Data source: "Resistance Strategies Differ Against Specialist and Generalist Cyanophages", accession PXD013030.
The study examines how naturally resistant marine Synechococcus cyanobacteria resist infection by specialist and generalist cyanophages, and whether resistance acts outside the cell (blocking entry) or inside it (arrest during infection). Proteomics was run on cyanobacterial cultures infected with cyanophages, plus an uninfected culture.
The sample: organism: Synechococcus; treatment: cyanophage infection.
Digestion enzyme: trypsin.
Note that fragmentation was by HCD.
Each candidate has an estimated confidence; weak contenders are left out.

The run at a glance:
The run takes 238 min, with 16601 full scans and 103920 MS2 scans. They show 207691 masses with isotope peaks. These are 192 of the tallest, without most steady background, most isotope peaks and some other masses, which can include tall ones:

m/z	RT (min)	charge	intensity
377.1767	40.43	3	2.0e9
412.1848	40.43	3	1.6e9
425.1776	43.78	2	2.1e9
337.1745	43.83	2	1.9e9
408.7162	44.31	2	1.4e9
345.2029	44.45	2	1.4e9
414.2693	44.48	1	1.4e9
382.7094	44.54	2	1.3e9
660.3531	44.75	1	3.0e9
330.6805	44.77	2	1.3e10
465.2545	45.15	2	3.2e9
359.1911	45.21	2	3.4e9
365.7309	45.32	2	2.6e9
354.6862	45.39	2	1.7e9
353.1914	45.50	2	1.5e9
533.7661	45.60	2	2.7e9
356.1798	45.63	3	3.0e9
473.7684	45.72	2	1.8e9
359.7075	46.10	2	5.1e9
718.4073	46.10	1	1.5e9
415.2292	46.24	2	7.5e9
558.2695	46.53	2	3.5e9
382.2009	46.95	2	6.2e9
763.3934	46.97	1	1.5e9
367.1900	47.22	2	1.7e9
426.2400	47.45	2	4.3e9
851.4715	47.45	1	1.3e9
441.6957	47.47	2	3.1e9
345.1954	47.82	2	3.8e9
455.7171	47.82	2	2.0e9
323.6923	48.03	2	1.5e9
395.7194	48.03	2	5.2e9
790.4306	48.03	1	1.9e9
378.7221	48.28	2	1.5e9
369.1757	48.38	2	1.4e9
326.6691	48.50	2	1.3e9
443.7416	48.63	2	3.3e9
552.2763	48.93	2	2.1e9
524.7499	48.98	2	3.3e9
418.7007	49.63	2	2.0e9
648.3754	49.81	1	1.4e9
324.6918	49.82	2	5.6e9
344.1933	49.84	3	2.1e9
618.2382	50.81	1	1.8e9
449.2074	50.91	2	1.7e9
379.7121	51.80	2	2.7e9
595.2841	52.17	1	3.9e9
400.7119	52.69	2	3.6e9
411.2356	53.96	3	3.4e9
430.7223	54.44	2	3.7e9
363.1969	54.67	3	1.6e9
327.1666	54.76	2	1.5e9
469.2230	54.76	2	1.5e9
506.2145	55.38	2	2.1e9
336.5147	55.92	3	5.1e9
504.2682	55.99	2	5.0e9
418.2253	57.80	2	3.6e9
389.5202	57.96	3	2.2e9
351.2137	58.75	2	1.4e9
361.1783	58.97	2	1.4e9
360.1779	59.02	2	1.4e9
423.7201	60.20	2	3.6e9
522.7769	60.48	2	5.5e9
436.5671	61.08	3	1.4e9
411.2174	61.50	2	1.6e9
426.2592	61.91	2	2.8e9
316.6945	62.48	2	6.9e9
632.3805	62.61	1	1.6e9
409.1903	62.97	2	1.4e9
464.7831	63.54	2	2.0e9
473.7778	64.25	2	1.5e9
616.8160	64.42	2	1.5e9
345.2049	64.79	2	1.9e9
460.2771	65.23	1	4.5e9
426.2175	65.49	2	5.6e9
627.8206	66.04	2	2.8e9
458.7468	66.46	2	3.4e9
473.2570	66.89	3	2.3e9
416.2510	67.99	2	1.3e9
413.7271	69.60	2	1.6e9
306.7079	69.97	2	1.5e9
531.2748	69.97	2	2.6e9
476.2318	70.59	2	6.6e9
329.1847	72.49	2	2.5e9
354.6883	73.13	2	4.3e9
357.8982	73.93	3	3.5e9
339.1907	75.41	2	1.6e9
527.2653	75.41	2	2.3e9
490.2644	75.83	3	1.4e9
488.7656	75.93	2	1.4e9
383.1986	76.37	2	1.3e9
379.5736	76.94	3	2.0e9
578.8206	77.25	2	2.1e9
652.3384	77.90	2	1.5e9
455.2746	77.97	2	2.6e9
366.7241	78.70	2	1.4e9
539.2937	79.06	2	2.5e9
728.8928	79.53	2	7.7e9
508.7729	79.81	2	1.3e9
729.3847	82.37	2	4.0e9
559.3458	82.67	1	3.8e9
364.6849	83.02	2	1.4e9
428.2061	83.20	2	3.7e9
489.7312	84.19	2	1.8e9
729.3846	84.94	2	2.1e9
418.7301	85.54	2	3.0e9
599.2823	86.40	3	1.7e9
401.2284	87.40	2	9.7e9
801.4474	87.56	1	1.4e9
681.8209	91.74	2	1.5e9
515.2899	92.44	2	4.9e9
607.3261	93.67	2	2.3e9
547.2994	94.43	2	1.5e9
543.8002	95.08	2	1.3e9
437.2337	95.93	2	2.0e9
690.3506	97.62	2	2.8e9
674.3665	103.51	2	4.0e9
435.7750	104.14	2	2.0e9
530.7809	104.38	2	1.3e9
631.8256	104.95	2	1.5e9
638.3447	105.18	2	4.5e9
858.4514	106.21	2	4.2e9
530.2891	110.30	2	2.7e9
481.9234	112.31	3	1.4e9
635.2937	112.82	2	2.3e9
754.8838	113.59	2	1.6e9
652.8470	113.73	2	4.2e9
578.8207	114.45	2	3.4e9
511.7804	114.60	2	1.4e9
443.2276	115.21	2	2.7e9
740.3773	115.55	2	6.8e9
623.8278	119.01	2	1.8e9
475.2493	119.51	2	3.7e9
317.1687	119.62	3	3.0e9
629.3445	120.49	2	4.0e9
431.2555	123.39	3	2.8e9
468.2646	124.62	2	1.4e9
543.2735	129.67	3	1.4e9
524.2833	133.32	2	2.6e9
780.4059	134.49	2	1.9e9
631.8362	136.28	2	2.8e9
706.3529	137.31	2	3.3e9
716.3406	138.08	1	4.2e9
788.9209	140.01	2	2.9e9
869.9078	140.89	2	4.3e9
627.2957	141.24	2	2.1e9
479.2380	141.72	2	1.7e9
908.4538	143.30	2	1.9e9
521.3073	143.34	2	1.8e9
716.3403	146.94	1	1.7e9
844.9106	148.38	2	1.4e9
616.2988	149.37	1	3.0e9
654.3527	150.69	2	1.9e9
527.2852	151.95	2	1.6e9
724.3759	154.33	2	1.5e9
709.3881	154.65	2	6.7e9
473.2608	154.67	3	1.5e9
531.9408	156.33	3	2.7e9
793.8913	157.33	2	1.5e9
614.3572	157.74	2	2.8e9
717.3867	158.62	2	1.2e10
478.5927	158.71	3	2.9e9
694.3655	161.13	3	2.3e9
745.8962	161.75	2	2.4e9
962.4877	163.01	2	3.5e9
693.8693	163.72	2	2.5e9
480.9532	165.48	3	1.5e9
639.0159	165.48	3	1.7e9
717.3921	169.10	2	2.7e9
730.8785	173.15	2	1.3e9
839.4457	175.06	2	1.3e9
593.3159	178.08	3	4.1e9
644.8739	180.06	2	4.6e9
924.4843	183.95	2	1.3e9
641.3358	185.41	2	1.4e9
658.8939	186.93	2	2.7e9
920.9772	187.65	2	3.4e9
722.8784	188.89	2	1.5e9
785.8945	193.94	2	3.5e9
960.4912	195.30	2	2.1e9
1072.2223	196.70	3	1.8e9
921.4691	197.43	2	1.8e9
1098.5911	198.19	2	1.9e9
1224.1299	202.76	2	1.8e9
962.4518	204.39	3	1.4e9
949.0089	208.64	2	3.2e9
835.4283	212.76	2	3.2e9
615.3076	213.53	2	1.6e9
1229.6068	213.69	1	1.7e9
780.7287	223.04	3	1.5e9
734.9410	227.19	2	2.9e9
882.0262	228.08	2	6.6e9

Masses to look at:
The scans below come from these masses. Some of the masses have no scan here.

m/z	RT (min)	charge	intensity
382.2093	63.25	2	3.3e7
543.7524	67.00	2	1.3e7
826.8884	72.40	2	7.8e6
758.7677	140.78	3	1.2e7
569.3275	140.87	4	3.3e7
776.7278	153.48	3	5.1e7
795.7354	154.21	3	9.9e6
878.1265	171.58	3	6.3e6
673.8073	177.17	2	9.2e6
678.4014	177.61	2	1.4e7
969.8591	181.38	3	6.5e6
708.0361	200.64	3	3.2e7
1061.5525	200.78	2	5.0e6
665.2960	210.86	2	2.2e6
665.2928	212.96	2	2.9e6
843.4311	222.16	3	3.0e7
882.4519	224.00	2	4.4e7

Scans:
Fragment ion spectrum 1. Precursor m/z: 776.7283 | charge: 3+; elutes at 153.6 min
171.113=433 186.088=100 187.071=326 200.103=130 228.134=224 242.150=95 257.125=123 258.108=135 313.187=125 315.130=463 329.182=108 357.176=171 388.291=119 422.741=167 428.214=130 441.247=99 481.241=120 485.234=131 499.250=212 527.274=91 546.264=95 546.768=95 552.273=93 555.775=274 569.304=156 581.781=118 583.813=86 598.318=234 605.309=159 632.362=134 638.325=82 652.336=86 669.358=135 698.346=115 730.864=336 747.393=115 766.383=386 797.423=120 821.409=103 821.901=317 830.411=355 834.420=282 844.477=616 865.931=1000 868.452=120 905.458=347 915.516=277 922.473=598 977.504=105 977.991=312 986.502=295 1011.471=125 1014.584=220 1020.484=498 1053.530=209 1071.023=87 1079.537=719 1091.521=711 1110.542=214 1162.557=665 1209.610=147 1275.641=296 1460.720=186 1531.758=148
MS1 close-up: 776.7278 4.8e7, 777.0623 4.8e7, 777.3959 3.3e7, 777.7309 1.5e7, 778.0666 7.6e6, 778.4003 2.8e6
Ion assignments: 388.291 (y3+ +KIK), 632.362 (y5+ +ED), 747.393 (y6+ +D), 834.420 (y7+ +S), 905.458 (y8+ +A), 1020.484 (y9+ +D), 1091.521 (y10+ +A), 546.264 (y10++), 1162.557 (y11+ +A), 581.781 (y11++), 1275.641 (y12+ +L), 638.325 (y12++), 1460.720 (y14+ +GQ), 730.864 (y14++), 1531.758 (y15+ +A), 766.383 (y15++), 830.411 (y16++ +Q), 865.931 (y17++ +A), 922.473 (y18++ +L), 986.502 (y19++ +Q), 1079.537 (y21++ +GE), 171.113 (b2+ +AV), 228.134 (b3+ +G), 357.176 (b4+ +E), 485.234 (b5+ +Q), 598.318 (b6+ +L), 669.358 (b7+ +A), 868.452 (b9+ +QA), 1053.530 (b11+ +GQ), 821.409 (y16-H2O++), 821.901 (y16-NH3++), 977.504 (y19-H2O++), 977.991 (y19-NH3++), 1071.023 (y21-NH3++), 652.336 (b7-NH3+), 329.182 (a4+), 186.088 (internal GQ), 187.071 (internal GE), 200.103 (internal AQ), 242.150 (internal QL), 257.125 (internal QAG), 258.108 (internal EQ), 313.187 (internal QLA), 315.130 (internal GEQ), 428.214 (internal GEQL), 441.247 (internal QLAQ), 546.768 (y10++ iso1)
Potential peptides:
1) AVGEQLAQAGQLAADASDEDKIK [0.99]

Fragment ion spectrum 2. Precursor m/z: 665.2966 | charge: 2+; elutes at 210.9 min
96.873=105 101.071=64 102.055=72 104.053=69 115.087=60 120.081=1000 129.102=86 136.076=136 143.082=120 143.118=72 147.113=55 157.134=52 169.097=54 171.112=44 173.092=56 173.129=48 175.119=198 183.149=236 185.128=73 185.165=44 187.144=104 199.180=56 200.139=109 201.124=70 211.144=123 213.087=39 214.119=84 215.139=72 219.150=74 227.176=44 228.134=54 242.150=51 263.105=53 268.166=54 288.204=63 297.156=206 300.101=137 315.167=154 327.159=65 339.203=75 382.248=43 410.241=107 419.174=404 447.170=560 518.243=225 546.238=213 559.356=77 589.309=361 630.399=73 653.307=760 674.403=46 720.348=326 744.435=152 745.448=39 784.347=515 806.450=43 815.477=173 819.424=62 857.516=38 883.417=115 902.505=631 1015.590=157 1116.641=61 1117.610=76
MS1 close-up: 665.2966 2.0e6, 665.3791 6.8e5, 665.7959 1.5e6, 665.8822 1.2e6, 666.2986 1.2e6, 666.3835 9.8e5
Ion assignments: 175.119 (y1+ +R), 653.307 (y5+), 327.159 (y5++), 784.347 (y6+ +M), 883.417 (y7+ +V), 300.101 (b3+ +[-17.0265]-QGM), 447.170 (b4+ +F), 546.238 (b5+ +V), 589.309 (y5-CH4SO+), 720.348 (y6-CH4SO+), 819.424 (y7-CH4SO+), 419.174 (a4+), 518.243 (a5+), 101.071 (imm(Q)), 104.053 (imm(M)), 120.081 (imm(F))
Potential peptides:
1) [-17.0265]-QGMFVMPFM[+15.9949]SR [0.95]
Another precursor seems to contribute: AAATISANASAIIR/2 at m/z 665.38, with 143.082 (b2+), 214.119 (b3+), 288.204 (y2+), 315.167 (b4+), 559.356 (y5+), 744.435 (y7+), 815.477 (y8+), 902.505 (y9+), 1015.590 (y10+), 1116.641 (y11+)

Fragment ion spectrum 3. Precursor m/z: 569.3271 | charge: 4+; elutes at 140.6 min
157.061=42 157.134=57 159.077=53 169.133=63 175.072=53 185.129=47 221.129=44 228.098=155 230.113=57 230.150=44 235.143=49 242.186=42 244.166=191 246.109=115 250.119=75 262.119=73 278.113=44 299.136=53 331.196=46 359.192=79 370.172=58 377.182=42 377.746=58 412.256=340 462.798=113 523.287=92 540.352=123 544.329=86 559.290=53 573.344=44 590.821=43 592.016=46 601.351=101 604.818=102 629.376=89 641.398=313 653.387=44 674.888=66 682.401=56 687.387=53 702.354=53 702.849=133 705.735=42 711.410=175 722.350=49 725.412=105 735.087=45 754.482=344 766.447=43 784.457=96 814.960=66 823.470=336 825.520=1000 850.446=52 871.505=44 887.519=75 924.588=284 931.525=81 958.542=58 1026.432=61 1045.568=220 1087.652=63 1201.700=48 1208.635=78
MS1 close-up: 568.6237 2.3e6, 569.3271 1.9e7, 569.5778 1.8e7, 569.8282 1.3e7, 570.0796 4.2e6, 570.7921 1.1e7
Ion assignments: 244.166 (y2+ +PK), 412.256 (y4+ +PA), 540.352 (y5+ +K), 641.398 (y6+ +T), 754.482 (y7+ +L), 377.746 (y7++), 825.520 (y8+ +A), 924.588 (y9+ +V), 462.798 (y9++), 1087.652 (y10+ +Y), 544.329 (y10++), 1201.700 (y11+ +N), 601.351 (y11++), 674.888 (y12++ +F), 725.412 (y13++ +T), 823.470 (y15++ +PV), 887.519 (y16++ +K), 592.016 (y16+++), 653.387 (y18+++ +AI), 682.401 (y19+++ +S), 711.410 (y20+++ +S), 735.087 (y21+++ +A), 230.113 (b3+ +AAS), 814.960 (y15-NH3++), 299.136 (b4-H2O+), 370.172 (b5-H2O+), 157.061 (internal SS-H2O), 157.134 (internal AI-CO), 159.077 (internal AS), 175.072 (internal SS), 185.129 (internal AI), 228.098 (internal ASS-H2O), 230.150 (internal TK), 242.186 (internal IK), 246.109 (internal ASS), 250.119 (internal NY-CO), 262.119 (internal FN), 278.113 (internal NY), 359.192 (internal SSAI), 377.182 (internal NYV), 559.290 (internal PVTFN), 722.350 (internal PVTFNY)
Potential peptides:
1) AASSAIKPVTFNYVALTKPAPK [0.99]

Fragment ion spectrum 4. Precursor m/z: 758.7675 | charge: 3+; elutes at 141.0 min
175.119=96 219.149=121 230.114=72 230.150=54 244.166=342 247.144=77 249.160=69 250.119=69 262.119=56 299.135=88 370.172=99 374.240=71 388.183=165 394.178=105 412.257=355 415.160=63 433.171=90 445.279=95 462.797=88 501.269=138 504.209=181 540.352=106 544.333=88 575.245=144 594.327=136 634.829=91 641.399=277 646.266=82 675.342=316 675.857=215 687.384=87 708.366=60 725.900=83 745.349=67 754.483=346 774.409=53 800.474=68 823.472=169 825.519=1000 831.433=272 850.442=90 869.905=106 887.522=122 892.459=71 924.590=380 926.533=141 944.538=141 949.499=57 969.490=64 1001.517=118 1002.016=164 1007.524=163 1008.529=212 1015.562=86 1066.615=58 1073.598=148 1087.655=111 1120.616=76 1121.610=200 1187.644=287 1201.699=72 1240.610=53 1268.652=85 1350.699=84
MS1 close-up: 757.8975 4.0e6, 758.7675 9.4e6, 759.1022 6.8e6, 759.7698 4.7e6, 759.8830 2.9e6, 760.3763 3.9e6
The same neutral mass as scan 3, in a different charge state and at about the same time. Shared peaks include that scan's y8+, y9+, y9++, y10+, y10++, y11+, y15++ and y16++.
Ion assignments: 244.166 (y2+ +PK), 412.257 (y4+ +PA), 540.352 (y5+ +K), 641.399 (y6+ +T), 754.483 (y7+ +L), 825.519 (y8+ +A), 924.590 (y9+ +V), 462.797 (y9++), 1087.655 (y10+ +Y), 544.333 (y10++), 1201.699 (y11+ +N), 823.472 (y15++), 887.522 (y16++ +K), 1066.615 (y20++), 230.114 (b3+ +AAS), 388.183 (b5+ +SA), 501.269 (b6+ +I), 926.533 (b10+), 1073.598 (b11+ +F), 1187.644 (b12+ +N), 594.327 (b12++), 1350.699 (b13+ +Y), 675.857 (b13++), 299.135 (b4-H2O+), 370.172 (b5-H2O+), 230.150 (internal TK), 262.119 (internal FN)
Potential peptides:
1) AASSAIKPVTFNYVALTKPAPK [0.99]

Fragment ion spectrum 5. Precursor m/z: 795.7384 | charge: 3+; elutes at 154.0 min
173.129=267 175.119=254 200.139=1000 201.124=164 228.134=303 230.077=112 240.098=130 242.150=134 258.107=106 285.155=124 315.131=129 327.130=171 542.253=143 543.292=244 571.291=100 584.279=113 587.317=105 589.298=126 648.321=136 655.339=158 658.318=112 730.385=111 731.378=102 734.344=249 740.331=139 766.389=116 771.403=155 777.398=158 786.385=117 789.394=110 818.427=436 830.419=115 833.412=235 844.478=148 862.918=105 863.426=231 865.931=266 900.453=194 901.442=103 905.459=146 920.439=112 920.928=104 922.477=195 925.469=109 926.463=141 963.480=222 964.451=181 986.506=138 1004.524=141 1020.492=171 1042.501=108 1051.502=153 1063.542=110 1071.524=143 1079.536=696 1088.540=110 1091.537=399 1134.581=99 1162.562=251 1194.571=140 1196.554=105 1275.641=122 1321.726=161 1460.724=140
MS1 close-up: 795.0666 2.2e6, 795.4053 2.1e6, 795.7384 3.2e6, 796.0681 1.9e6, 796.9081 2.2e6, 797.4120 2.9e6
Against scan 1, the neutral mass is about 57.03 Da heavier. Shared peaks include that scan's y12+, y14+, y15++, y16++, y17++, y18++, y19++ and y21++. Moved by the same mass: scan 1's b5+ to 542.253, b6+ to 655.339, b9+ to 925.469.
Ion assignments: 905.459 (y8+), 1020.492 (y9+ +D), 1091.537 (y10+ +A), 1162.562 (y11+ +A), 1275.641 (y12+ +L), 1460.724 (y14+ +GQ), 766.389 (y15++ +A), 830.419 (y16++ +Q), 865.931 (y17++ +A), 922.477 (y18++ +L), 986.506 (y19++ +Q), 1079.536 (y21++ +GE), 228.134 (b2+ +[+57.0215]-AV), 285.155 (b3+ +G), 542.253 (b5+ +EQ), 655.339 (b6+ +L), 925.469 (b9+ +AQA), 1042.501 (y20-NH3++), 200.139 (a2+), 240.098 (internal EQ-H2O), 242.150 (internal QL), 258.107 (internal EQ), 315.131 (internal GEQ)
Potential peptides:
1) [+57.0215]-AVGEQLAQAGQLAADASDEDKIK [0.60]

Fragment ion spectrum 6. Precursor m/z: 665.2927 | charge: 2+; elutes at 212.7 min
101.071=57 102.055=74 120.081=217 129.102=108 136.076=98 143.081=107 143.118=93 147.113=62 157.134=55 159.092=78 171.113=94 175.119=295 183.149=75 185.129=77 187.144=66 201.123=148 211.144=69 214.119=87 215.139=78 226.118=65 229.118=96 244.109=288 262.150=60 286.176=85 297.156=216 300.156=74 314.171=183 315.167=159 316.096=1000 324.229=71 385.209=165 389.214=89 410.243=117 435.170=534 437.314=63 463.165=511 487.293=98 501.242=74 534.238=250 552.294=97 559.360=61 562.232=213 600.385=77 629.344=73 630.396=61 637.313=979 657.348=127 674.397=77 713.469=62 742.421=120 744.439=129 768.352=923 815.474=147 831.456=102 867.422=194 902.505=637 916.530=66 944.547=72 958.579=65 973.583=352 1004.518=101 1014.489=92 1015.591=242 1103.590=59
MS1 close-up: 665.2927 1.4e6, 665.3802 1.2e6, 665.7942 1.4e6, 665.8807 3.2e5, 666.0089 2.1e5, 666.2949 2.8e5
Ion assignments: 175.119 (y1+ +R), 262.150 (y2+ +S), 637.313 (y5+ +PFM), 768.352 (y6+ +M), 867.422 (y7+ +V), 1014.489 (y8+ +F), 316.096 (b3+ +[-17.0265]-QGM[+15.9949]), 463.165 (b4+ +F), 562.232 (b5+ +V), 435.170 (a4+), 534.238 (a5+), 101.071 (imm(Q)), 120.081 (imm(F))
Potential peptides:
1) [-17.0265]-QGM[+15.9949]FVMPFMSR [0.99]

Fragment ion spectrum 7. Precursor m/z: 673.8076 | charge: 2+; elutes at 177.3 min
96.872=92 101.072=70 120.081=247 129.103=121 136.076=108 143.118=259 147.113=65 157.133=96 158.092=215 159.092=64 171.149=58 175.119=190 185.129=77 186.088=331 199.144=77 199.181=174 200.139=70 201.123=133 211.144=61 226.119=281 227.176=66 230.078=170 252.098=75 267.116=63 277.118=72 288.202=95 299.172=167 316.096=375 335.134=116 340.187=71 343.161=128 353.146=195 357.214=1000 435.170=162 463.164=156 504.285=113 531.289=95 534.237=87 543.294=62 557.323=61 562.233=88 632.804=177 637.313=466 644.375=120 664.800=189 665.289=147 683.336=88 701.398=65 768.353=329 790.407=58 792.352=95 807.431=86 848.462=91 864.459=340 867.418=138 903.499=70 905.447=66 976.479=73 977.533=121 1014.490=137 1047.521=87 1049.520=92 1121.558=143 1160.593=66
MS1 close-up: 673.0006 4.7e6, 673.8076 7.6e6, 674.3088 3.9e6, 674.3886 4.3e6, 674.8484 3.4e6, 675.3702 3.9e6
Relative to scan 6, this peptide measures about 17.03 Da heavier. Shared peaks include that scan's y1+, y5+, y6+, y7+ and y8+.
Ion assignments: 175.119 (y1+ +R), 637.313 (y5+), 768.353 (y6+ +M), 867.418 (y7+ +V), 1014.490 (y8+ +F), 186.088 (b2+ +QG), 316.096 (b3-NH3+), 463.164 (b4-NH3+), 562.233 (b5-NH3+), 101.072 (a1+), 158.092 (a2+), 664.800 (precursor-H2O++), 665.289 (precursor-NH3++), 120.081 (imm(F))
Potential peptides:
1) QGM[+15.9949]FVMPFMSR [0.99]

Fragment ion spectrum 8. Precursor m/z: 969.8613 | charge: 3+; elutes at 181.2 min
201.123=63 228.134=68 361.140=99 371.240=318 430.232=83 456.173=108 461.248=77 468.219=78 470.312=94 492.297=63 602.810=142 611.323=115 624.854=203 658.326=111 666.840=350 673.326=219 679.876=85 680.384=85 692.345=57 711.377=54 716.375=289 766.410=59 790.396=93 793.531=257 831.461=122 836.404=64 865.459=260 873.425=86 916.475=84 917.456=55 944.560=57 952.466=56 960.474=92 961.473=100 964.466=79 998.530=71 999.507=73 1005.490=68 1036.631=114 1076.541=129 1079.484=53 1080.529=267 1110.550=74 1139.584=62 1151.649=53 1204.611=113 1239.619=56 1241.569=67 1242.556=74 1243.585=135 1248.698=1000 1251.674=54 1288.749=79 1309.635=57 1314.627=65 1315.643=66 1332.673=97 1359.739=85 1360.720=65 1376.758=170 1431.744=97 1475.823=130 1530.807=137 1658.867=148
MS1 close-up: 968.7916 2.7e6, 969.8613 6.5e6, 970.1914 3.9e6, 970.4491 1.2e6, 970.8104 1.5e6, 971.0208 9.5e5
Ion assignments: 371.240 (y3+ +PVR), 470.312 (y4+ +V), 793.531 (y7+ +PLL), 1151.649 (y11+), 1248.698 (y12+ +P), 624.854 (y12++), 1376.758 (y13+ +Q), 1475.823 (y14+ +V), 492.297 (b5+), 865.459 (b8+ +PFE), 1204.611 (b11+ +PNQ), 602.810 (b11++), 1332.673 (b12+ +Q), 666.840 (b12++), 1431.744 (b13+ +V), 716.375 (b13++), 1530.807 (b14+ +V), 1658.867 (b15+ +Q), 1359.739 (y13-NH3+), 679.876 (y13-H2O++), 1315.643 (b12-NH3+), 658.326 (b12-NH3++), 228.134 (internal QV), 456.173 (internal PDGGE), 468.219 (internal PNQQ), 680.384 (y13-H2O++ iso1)
Potential peptides:
1) ALLGHPFEPNQQVVQPDGGEPLLVPVR via the M+1 peak [0.99]

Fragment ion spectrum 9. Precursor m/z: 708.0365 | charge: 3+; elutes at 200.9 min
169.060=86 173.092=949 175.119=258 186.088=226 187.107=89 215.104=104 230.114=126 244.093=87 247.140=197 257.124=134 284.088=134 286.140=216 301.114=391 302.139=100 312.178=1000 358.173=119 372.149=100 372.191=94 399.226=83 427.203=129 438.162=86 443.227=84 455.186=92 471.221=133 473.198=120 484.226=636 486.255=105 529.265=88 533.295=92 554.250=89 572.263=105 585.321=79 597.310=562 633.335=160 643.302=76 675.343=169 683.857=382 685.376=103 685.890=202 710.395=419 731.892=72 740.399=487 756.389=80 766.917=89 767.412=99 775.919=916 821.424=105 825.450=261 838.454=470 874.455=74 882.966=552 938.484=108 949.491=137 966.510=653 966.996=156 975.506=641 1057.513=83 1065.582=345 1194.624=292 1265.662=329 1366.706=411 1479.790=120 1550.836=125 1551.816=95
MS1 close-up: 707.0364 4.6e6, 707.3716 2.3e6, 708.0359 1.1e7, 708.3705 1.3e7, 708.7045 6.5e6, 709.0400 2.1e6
Ion assignments: 175.119 (y1+ +R), 312.178 (y2+ +H), 427.203 (y3+ +D), 484.226 (y4+ +G), 597.310 (y5+ +L), 710.395 (y6+ +L), 838.454 (y7+ +Q), 966.510 (y8+ +Q), 1065.582 (y9+ +V), 533.295 (y9++), 1194.624 (y10+ +E), 1265.662 (y11+ +A), 633.335 (y11++), 1366.706 (y12+ +T), 683.857 (y12++), 1479.790 (y13+ +L), 740.399 (y13++), 1550.836 (y14+ +A), 775.919 (y14++), 825.450 (y15++ +V), 882.966 (y16++ +D), 975.506 (y18++ +GQ), 173.092 (b2+ +TA), 230.114 (b3+ +G), 358.173 (b4+ +Q), 473.198 (b5+ +D), 572.263 (b6+ +V), 643.302 (b7+ +A), 756.389 (b8+ +L), 1057.513 (b11+ +TAE), 821.424 (y7-NH3+), 949.491 (y8-NH3+), 675.343 (y12-NH3++), 731.892 (y13-NH3++), 766.917 (y14-H2O++), 767.412 (y14-NH3++), 874.455 (y16-NH3++), 938.484 (y17-NH3++), 966.996 (y18-NH3++), 455.186 (b5-H2O+), 186.088 (internal GQ), 187.107 (internal DV-CO), 215.104 (internal DV), 244.093 (internal QD), 257.124 (internal QQ), 286.140 (internal DVA), 301.114 (internal GQD), 372.149 (internal AGQD), 399.226 (internal DVAL)
Potential peptides:
1) TAGQDVALTAEVQQLLGDHR [0.99]

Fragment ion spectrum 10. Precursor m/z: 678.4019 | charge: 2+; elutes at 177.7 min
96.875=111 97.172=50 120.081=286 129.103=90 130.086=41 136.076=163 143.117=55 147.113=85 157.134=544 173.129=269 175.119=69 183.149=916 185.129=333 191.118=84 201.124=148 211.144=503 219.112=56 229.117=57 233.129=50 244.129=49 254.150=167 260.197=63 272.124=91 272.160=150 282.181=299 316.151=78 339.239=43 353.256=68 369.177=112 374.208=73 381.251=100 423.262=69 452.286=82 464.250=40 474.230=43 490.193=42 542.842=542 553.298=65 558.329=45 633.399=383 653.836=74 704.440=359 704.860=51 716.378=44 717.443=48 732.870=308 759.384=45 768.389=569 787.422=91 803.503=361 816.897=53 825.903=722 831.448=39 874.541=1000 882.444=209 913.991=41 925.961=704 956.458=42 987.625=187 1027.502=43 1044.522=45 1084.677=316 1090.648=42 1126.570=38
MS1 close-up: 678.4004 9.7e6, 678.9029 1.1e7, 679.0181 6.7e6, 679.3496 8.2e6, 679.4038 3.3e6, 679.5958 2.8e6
Ion assignments: 147.113 (y1+ +K), 260.197 (y2+ +L), 423.262 (y3+ +Y), 633.399 (y5+ +PL), 704.440 (y6+ +A), 803.503 (y7+ +V), 874.541 (y8+ +A), 987.625 (y9+ +I), 1084.677 (y10+ +P), 542.842 (y10++), 272.124 (b3+ +GDV), 369.177 (b4+ +P), 553.298 (b6+ +IA), 129.103 (y1-H2O+), 130.086 (y1-NH3+), 464.250 (b5-H2O+), 244.129 (a3+), 282.181 (internal PIA), 374.208 (internal PLY), 381.251 (internal VPIA), 452.286 (internal PIAVA), 136.076 (imm(Y))
Potential peptides:
1) GDVPIAVAPLYLK [0.99]

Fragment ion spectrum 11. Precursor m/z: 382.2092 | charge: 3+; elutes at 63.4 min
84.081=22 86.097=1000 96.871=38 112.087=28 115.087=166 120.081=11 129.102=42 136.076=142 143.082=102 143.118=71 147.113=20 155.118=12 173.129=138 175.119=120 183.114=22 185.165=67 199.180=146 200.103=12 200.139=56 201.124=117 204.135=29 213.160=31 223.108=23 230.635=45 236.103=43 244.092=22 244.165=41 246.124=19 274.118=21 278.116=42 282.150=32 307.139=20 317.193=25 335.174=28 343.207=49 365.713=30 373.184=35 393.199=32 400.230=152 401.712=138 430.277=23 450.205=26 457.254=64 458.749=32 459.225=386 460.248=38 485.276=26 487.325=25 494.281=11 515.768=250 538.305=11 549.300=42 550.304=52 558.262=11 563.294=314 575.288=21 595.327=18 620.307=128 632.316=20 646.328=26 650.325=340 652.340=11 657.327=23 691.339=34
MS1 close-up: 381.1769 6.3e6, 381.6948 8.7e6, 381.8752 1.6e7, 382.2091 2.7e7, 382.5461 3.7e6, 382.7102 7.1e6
Ion assignments: 175.119 (y1+ +R), 230.635 (y3++ +RE), 575.288 (y4+ +D), 401.712 (y6++ +QV), 459.225 (y7++ +D), 515.768 (y8++ +I), 558.262 (y4-NH3+), 657.327 (y5-NH3+), 393.199 (y6-NH3++), 199.180 (a2+), 244.092 (internal DQ), 86.097 (imm(L/I)), 112.087 (imm(R-NH3))
Potential peptides:
1) LIDQVDRER via the M+1 peak [0.99]

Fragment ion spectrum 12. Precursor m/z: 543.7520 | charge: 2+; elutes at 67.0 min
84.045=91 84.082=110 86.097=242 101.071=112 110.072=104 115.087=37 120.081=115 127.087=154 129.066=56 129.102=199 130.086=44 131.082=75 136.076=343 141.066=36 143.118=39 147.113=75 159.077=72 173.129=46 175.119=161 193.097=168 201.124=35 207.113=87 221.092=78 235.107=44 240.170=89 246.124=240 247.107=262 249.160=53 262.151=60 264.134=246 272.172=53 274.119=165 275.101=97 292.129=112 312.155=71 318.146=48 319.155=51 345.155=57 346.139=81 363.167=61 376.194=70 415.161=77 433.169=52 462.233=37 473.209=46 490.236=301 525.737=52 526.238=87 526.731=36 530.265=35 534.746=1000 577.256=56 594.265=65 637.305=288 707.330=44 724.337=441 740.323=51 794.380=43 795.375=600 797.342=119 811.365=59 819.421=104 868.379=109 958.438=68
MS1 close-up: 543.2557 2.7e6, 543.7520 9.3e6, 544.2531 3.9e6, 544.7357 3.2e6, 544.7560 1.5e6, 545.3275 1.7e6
Ion assignments: 175.119 (y1+ +R), 262.151 (y2+ +S), 376.194 (y3+ +N), 490.236 (y4+ +N), 637.305 (y5+ +F), 319.155 (y5++), 724.337 (y6+ +S), 795.375 (y7+ +A), 958.438 (y8+ +Y), 292.129 (b2+ +QY), 363.167 (b3+ +A), 473.209 (y4-NH3+), 274.119 (b2-H2O+), 275.101 (b2-NH3+), 345.155 (b3-H2O+), 346.139 (b3-NH3+), 433.169 (b4-NH3+), 101.071 (a1+), 264.134 (a2+), 534.746 (precursor-H2O++), 131.082 (internal AS-CO), 141.066 (internal AS-H2O), 159.077 (internal AS), 207.113 (internal YA-CO), 235.107 (internal YA), 84.045 (imm(Q-NH3)), 120.081 (imm(F)), 136.076 (imm(Y))
Potential peptides:
1) QYASFNNSR [0.99]

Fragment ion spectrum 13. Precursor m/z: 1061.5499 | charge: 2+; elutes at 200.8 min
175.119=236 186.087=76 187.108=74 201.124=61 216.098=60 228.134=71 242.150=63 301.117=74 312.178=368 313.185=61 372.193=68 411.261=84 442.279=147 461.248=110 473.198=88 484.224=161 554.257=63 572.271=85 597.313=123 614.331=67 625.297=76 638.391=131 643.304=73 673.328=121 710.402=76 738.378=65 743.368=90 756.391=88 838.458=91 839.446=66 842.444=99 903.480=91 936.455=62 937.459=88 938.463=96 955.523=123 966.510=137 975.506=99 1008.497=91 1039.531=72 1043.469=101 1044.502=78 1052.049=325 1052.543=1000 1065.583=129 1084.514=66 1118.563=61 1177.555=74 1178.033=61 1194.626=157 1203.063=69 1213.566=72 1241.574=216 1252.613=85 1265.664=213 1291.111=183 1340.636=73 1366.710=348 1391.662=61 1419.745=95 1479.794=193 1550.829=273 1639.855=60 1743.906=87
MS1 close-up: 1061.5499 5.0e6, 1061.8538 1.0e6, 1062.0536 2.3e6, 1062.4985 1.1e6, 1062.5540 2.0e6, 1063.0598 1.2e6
Same neutral mass as scan 9, in a different charge state and at about the same time. Recurring here: scan 9's y8+, y9+, y10+, y11+, y12+, y13+, y14+ and y18++.
Ion assignments: 175.119 (y1+ +R), 312.178 (y2+ +H), 484.224 (y4+ +GD), 597.313 (y5+ +L), 710.402 (y6+ +L), 838.458 (y7+ +Q), 966.510 (y8+ +Q), 1065.583 (y9+ +V), 1194.626 (y10+ +E), 1265.664 (y11+ +A), 1366.710 (y12+ +T), 1479.794 (y13+ +L), 1550.829 (y14+ +A), 975.506 (y18++), 473.198 (b5+), 572.271 (b6+ +V), 643.304 (b7+ +A), 756.391 (b8+ +L), 554.257 (b6-H2O+), 625.297 (b7-H2O+), 738.378 (b8-H2O+), 1052.543 (precursor-H2O++), 186.087 (internal GQ), 228.134 (internal VQ), 242.150 (internal QL), 301.117 (internal GQD)
Potential peptides:
1) TAGQDVALTAEVQQLLGDHR [0.99]

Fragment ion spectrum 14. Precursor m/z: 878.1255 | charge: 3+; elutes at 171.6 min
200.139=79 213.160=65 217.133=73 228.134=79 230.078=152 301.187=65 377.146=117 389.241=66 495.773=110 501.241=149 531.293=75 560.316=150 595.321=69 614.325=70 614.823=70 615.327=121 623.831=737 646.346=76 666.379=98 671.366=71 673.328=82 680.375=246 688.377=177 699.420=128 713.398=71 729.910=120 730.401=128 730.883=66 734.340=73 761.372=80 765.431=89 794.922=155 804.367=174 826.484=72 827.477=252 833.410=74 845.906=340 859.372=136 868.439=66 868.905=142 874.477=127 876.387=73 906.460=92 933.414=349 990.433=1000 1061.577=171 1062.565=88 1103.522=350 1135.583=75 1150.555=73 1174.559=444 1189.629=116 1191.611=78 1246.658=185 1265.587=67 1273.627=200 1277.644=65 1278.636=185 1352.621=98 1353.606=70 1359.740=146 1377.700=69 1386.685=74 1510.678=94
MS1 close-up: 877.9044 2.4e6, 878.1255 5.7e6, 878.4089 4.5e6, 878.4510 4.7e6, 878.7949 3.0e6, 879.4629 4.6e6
Ion assignments: 389.241 (y3+ +LEK), 646.346 (y5+ +EQ), 761.372 (y6+ +D), 876.387 (y7+ +D), 933.414 (y8+ +G), 990.433 (y9+ +G), 1103.522 (y10+ +L), 1174.559 (y11+ +A), 1273.627 (y12+ +V), 699.420 (b7+), 827.477 (b8+ +Q), 495.773 (b9++ +Y), 1061.577 (b10+ +A), 531.293 (b10++), 1189.629 (b11+ +Q), 595.321 (b11++), 1246.658 (b12+ +G), 623.831 (b12++), 1359.740 (b13+ +L), 680.375 (b13++), 729.910 (b14++ +V), 765.431 (b15++ +A), 859.372 (y7-NH3+), 614.823 (b12-H2O++), 615.327 (b12-NH3++), 671.366 (b13-H2O++), 200.139 (internal VQ-CO), 213.160 (internal LV), 228.134 (internal VQ), 230.078 (internal GGD)
Potential peptides:
1) RALTTGVQYAQGLVALGGDDEQLEK [0.99]

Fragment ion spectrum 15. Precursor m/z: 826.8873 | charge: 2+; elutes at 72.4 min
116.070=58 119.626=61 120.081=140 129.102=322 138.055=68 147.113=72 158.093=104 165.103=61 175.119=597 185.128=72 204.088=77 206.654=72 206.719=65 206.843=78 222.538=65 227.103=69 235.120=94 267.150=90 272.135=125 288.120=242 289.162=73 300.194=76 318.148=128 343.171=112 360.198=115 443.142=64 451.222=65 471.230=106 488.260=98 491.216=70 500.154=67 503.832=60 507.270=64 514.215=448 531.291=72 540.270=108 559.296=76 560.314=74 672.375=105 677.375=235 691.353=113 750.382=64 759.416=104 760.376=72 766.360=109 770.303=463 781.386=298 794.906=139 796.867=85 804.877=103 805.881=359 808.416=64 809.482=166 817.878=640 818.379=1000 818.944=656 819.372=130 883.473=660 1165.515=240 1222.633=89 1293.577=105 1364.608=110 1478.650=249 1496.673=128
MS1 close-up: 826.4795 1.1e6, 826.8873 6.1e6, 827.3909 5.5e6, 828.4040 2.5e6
Ion assignments: 175.119 (y1+ +R), 289.162 (y3+ +GG), 360.198 (y4+ +A), 488.260 (y5+ +Q), 559.296 (y6+ +A), 672.375 (y7+ +L), 883.473 (y9+ +PN), 691.353 (y16++), 443.142 (b5+), 500.154 (b6+ +G), 770.303 (b9+ +GGR), 1165.515 (b13+), 1293.577 (b14+ +Q), 1364.608 (b15+ +A), 1478.650 (b17+ +GG), 158.093 (y1-NH3+), 272.135 (y3-NH3+), 343.171 (y4-NH3+), 471.230 (y5-NH3+), 817.878 (precursor-H2O++), 818.379 (precursor-NH3++), 185.128 (internal LA)
Potential peptides:
1) [-17.0265]-QC[+57.0215]GGGGGGRPNLAQAGGR [0.99]

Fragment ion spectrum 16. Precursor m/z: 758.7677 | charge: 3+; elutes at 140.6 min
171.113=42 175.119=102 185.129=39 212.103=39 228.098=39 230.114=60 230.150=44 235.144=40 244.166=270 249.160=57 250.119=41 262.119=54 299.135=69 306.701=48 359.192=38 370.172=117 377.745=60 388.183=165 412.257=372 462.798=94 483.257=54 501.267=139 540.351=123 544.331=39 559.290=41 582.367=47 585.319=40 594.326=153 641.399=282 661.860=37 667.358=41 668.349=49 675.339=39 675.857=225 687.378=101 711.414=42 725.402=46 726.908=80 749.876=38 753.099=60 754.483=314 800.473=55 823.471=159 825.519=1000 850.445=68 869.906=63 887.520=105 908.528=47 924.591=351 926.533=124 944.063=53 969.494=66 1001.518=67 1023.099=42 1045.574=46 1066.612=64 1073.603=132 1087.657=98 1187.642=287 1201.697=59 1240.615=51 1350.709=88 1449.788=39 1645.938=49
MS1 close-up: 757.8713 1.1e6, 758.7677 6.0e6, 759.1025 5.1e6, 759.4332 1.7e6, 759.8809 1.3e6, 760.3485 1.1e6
Same precursor as scan 4 and at about the same time. Recurring here: scan 4's y9+, y9++, y10+, y10++, y11+, y15++, y16++ and y20++.
Ion assignments: 244.166 (y2+ +PK), 412.257 (y4+ +PA), 540.351 (y5+ +K), 641.399 (y6+ +T), 754.483 (y7+ +L), 377.745 (y7++), 825.519 (y8+ +A), 924.591 (y9+ +V), 462.798 (y9++), 1087.657 (y10+ +Y), 544.331 (y10++), 1201.697 (y11+ +N), 1645.938 (y15+), 823.471 (y15++), 887.520 (y16++ +K), 944.063 (y17++ +I), 1023.099 (y19++ +SA), 1066.612 (y20++ +S), 711.414 (y20+++), 230.114 (b3+ +AAS), 388.183 (b5+ +SA), 501.267 (b6+ +I), 926.533 (b10+), 1073.603 (b11+ +F), 1187.642 (b12+ +N), 594.326 (b12++), 1350.709 (b13+ +Y), 675.857 (b13++), 1449.788 (b14+ +V), 212.103 (b3-H2O+), 299.135 (b4-H2O+), 370.172 (b5-H2O+), 483.257 (b6-H2O+), 908.528 (b10-H2O+), 585.319 (b12-H2O++), 753.099 (precursor-NH3+++), 171.113 (internal VA), 185.129 (internal AI), 230.150 (internal TK), 262.119 (internal FN), 359.192 (internal SSAI), 559.290 (internal PVTFN)
Potential peptides:
1) AASSAIKPVTFNYVALTKPAPK [0.99]

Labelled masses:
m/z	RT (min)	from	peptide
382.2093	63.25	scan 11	LIDQVDRER via the M+1 peak
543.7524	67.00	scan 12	QYASFNNSR
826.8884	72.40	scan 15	[-17.0265]-QC[+57.0215]GGGGGGRPNLAQAGGR
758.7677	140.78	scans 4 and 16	AASSAIKPVTFNYVALTKPAPK
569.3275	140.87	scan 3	AASSAIKPVTFNYVALTKPAPK
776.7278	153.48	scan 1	AVGEQLAQAGQLAADASDEDKIK
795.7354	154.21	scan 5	[+57.0215]-AVGEQLAQAGQLAADASDEDKIK (uncertain)
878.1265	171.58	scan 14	RALTTGVQYAQGLVALGGDDEQLEK
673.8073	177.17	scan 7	QGM[+15.9949]FVMPFMSR
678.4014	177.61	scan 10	GDVPIAVAPLYLK
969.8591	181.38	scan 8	ALLGHPFEPNQQVVQPDGGEPLLVPVR via the M+1 peak
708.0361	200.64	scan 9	TAGQDVALTAEVQQLLGDHR
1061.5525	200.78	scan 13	TAGQDVALTAEVQQLLGDHR
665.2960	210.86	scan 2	[-17.0265]-QGMFVMPFM[+15.9949]SR
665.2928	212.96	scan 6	[-17.0265]-QGM[+15.9949]FVMPFMSR
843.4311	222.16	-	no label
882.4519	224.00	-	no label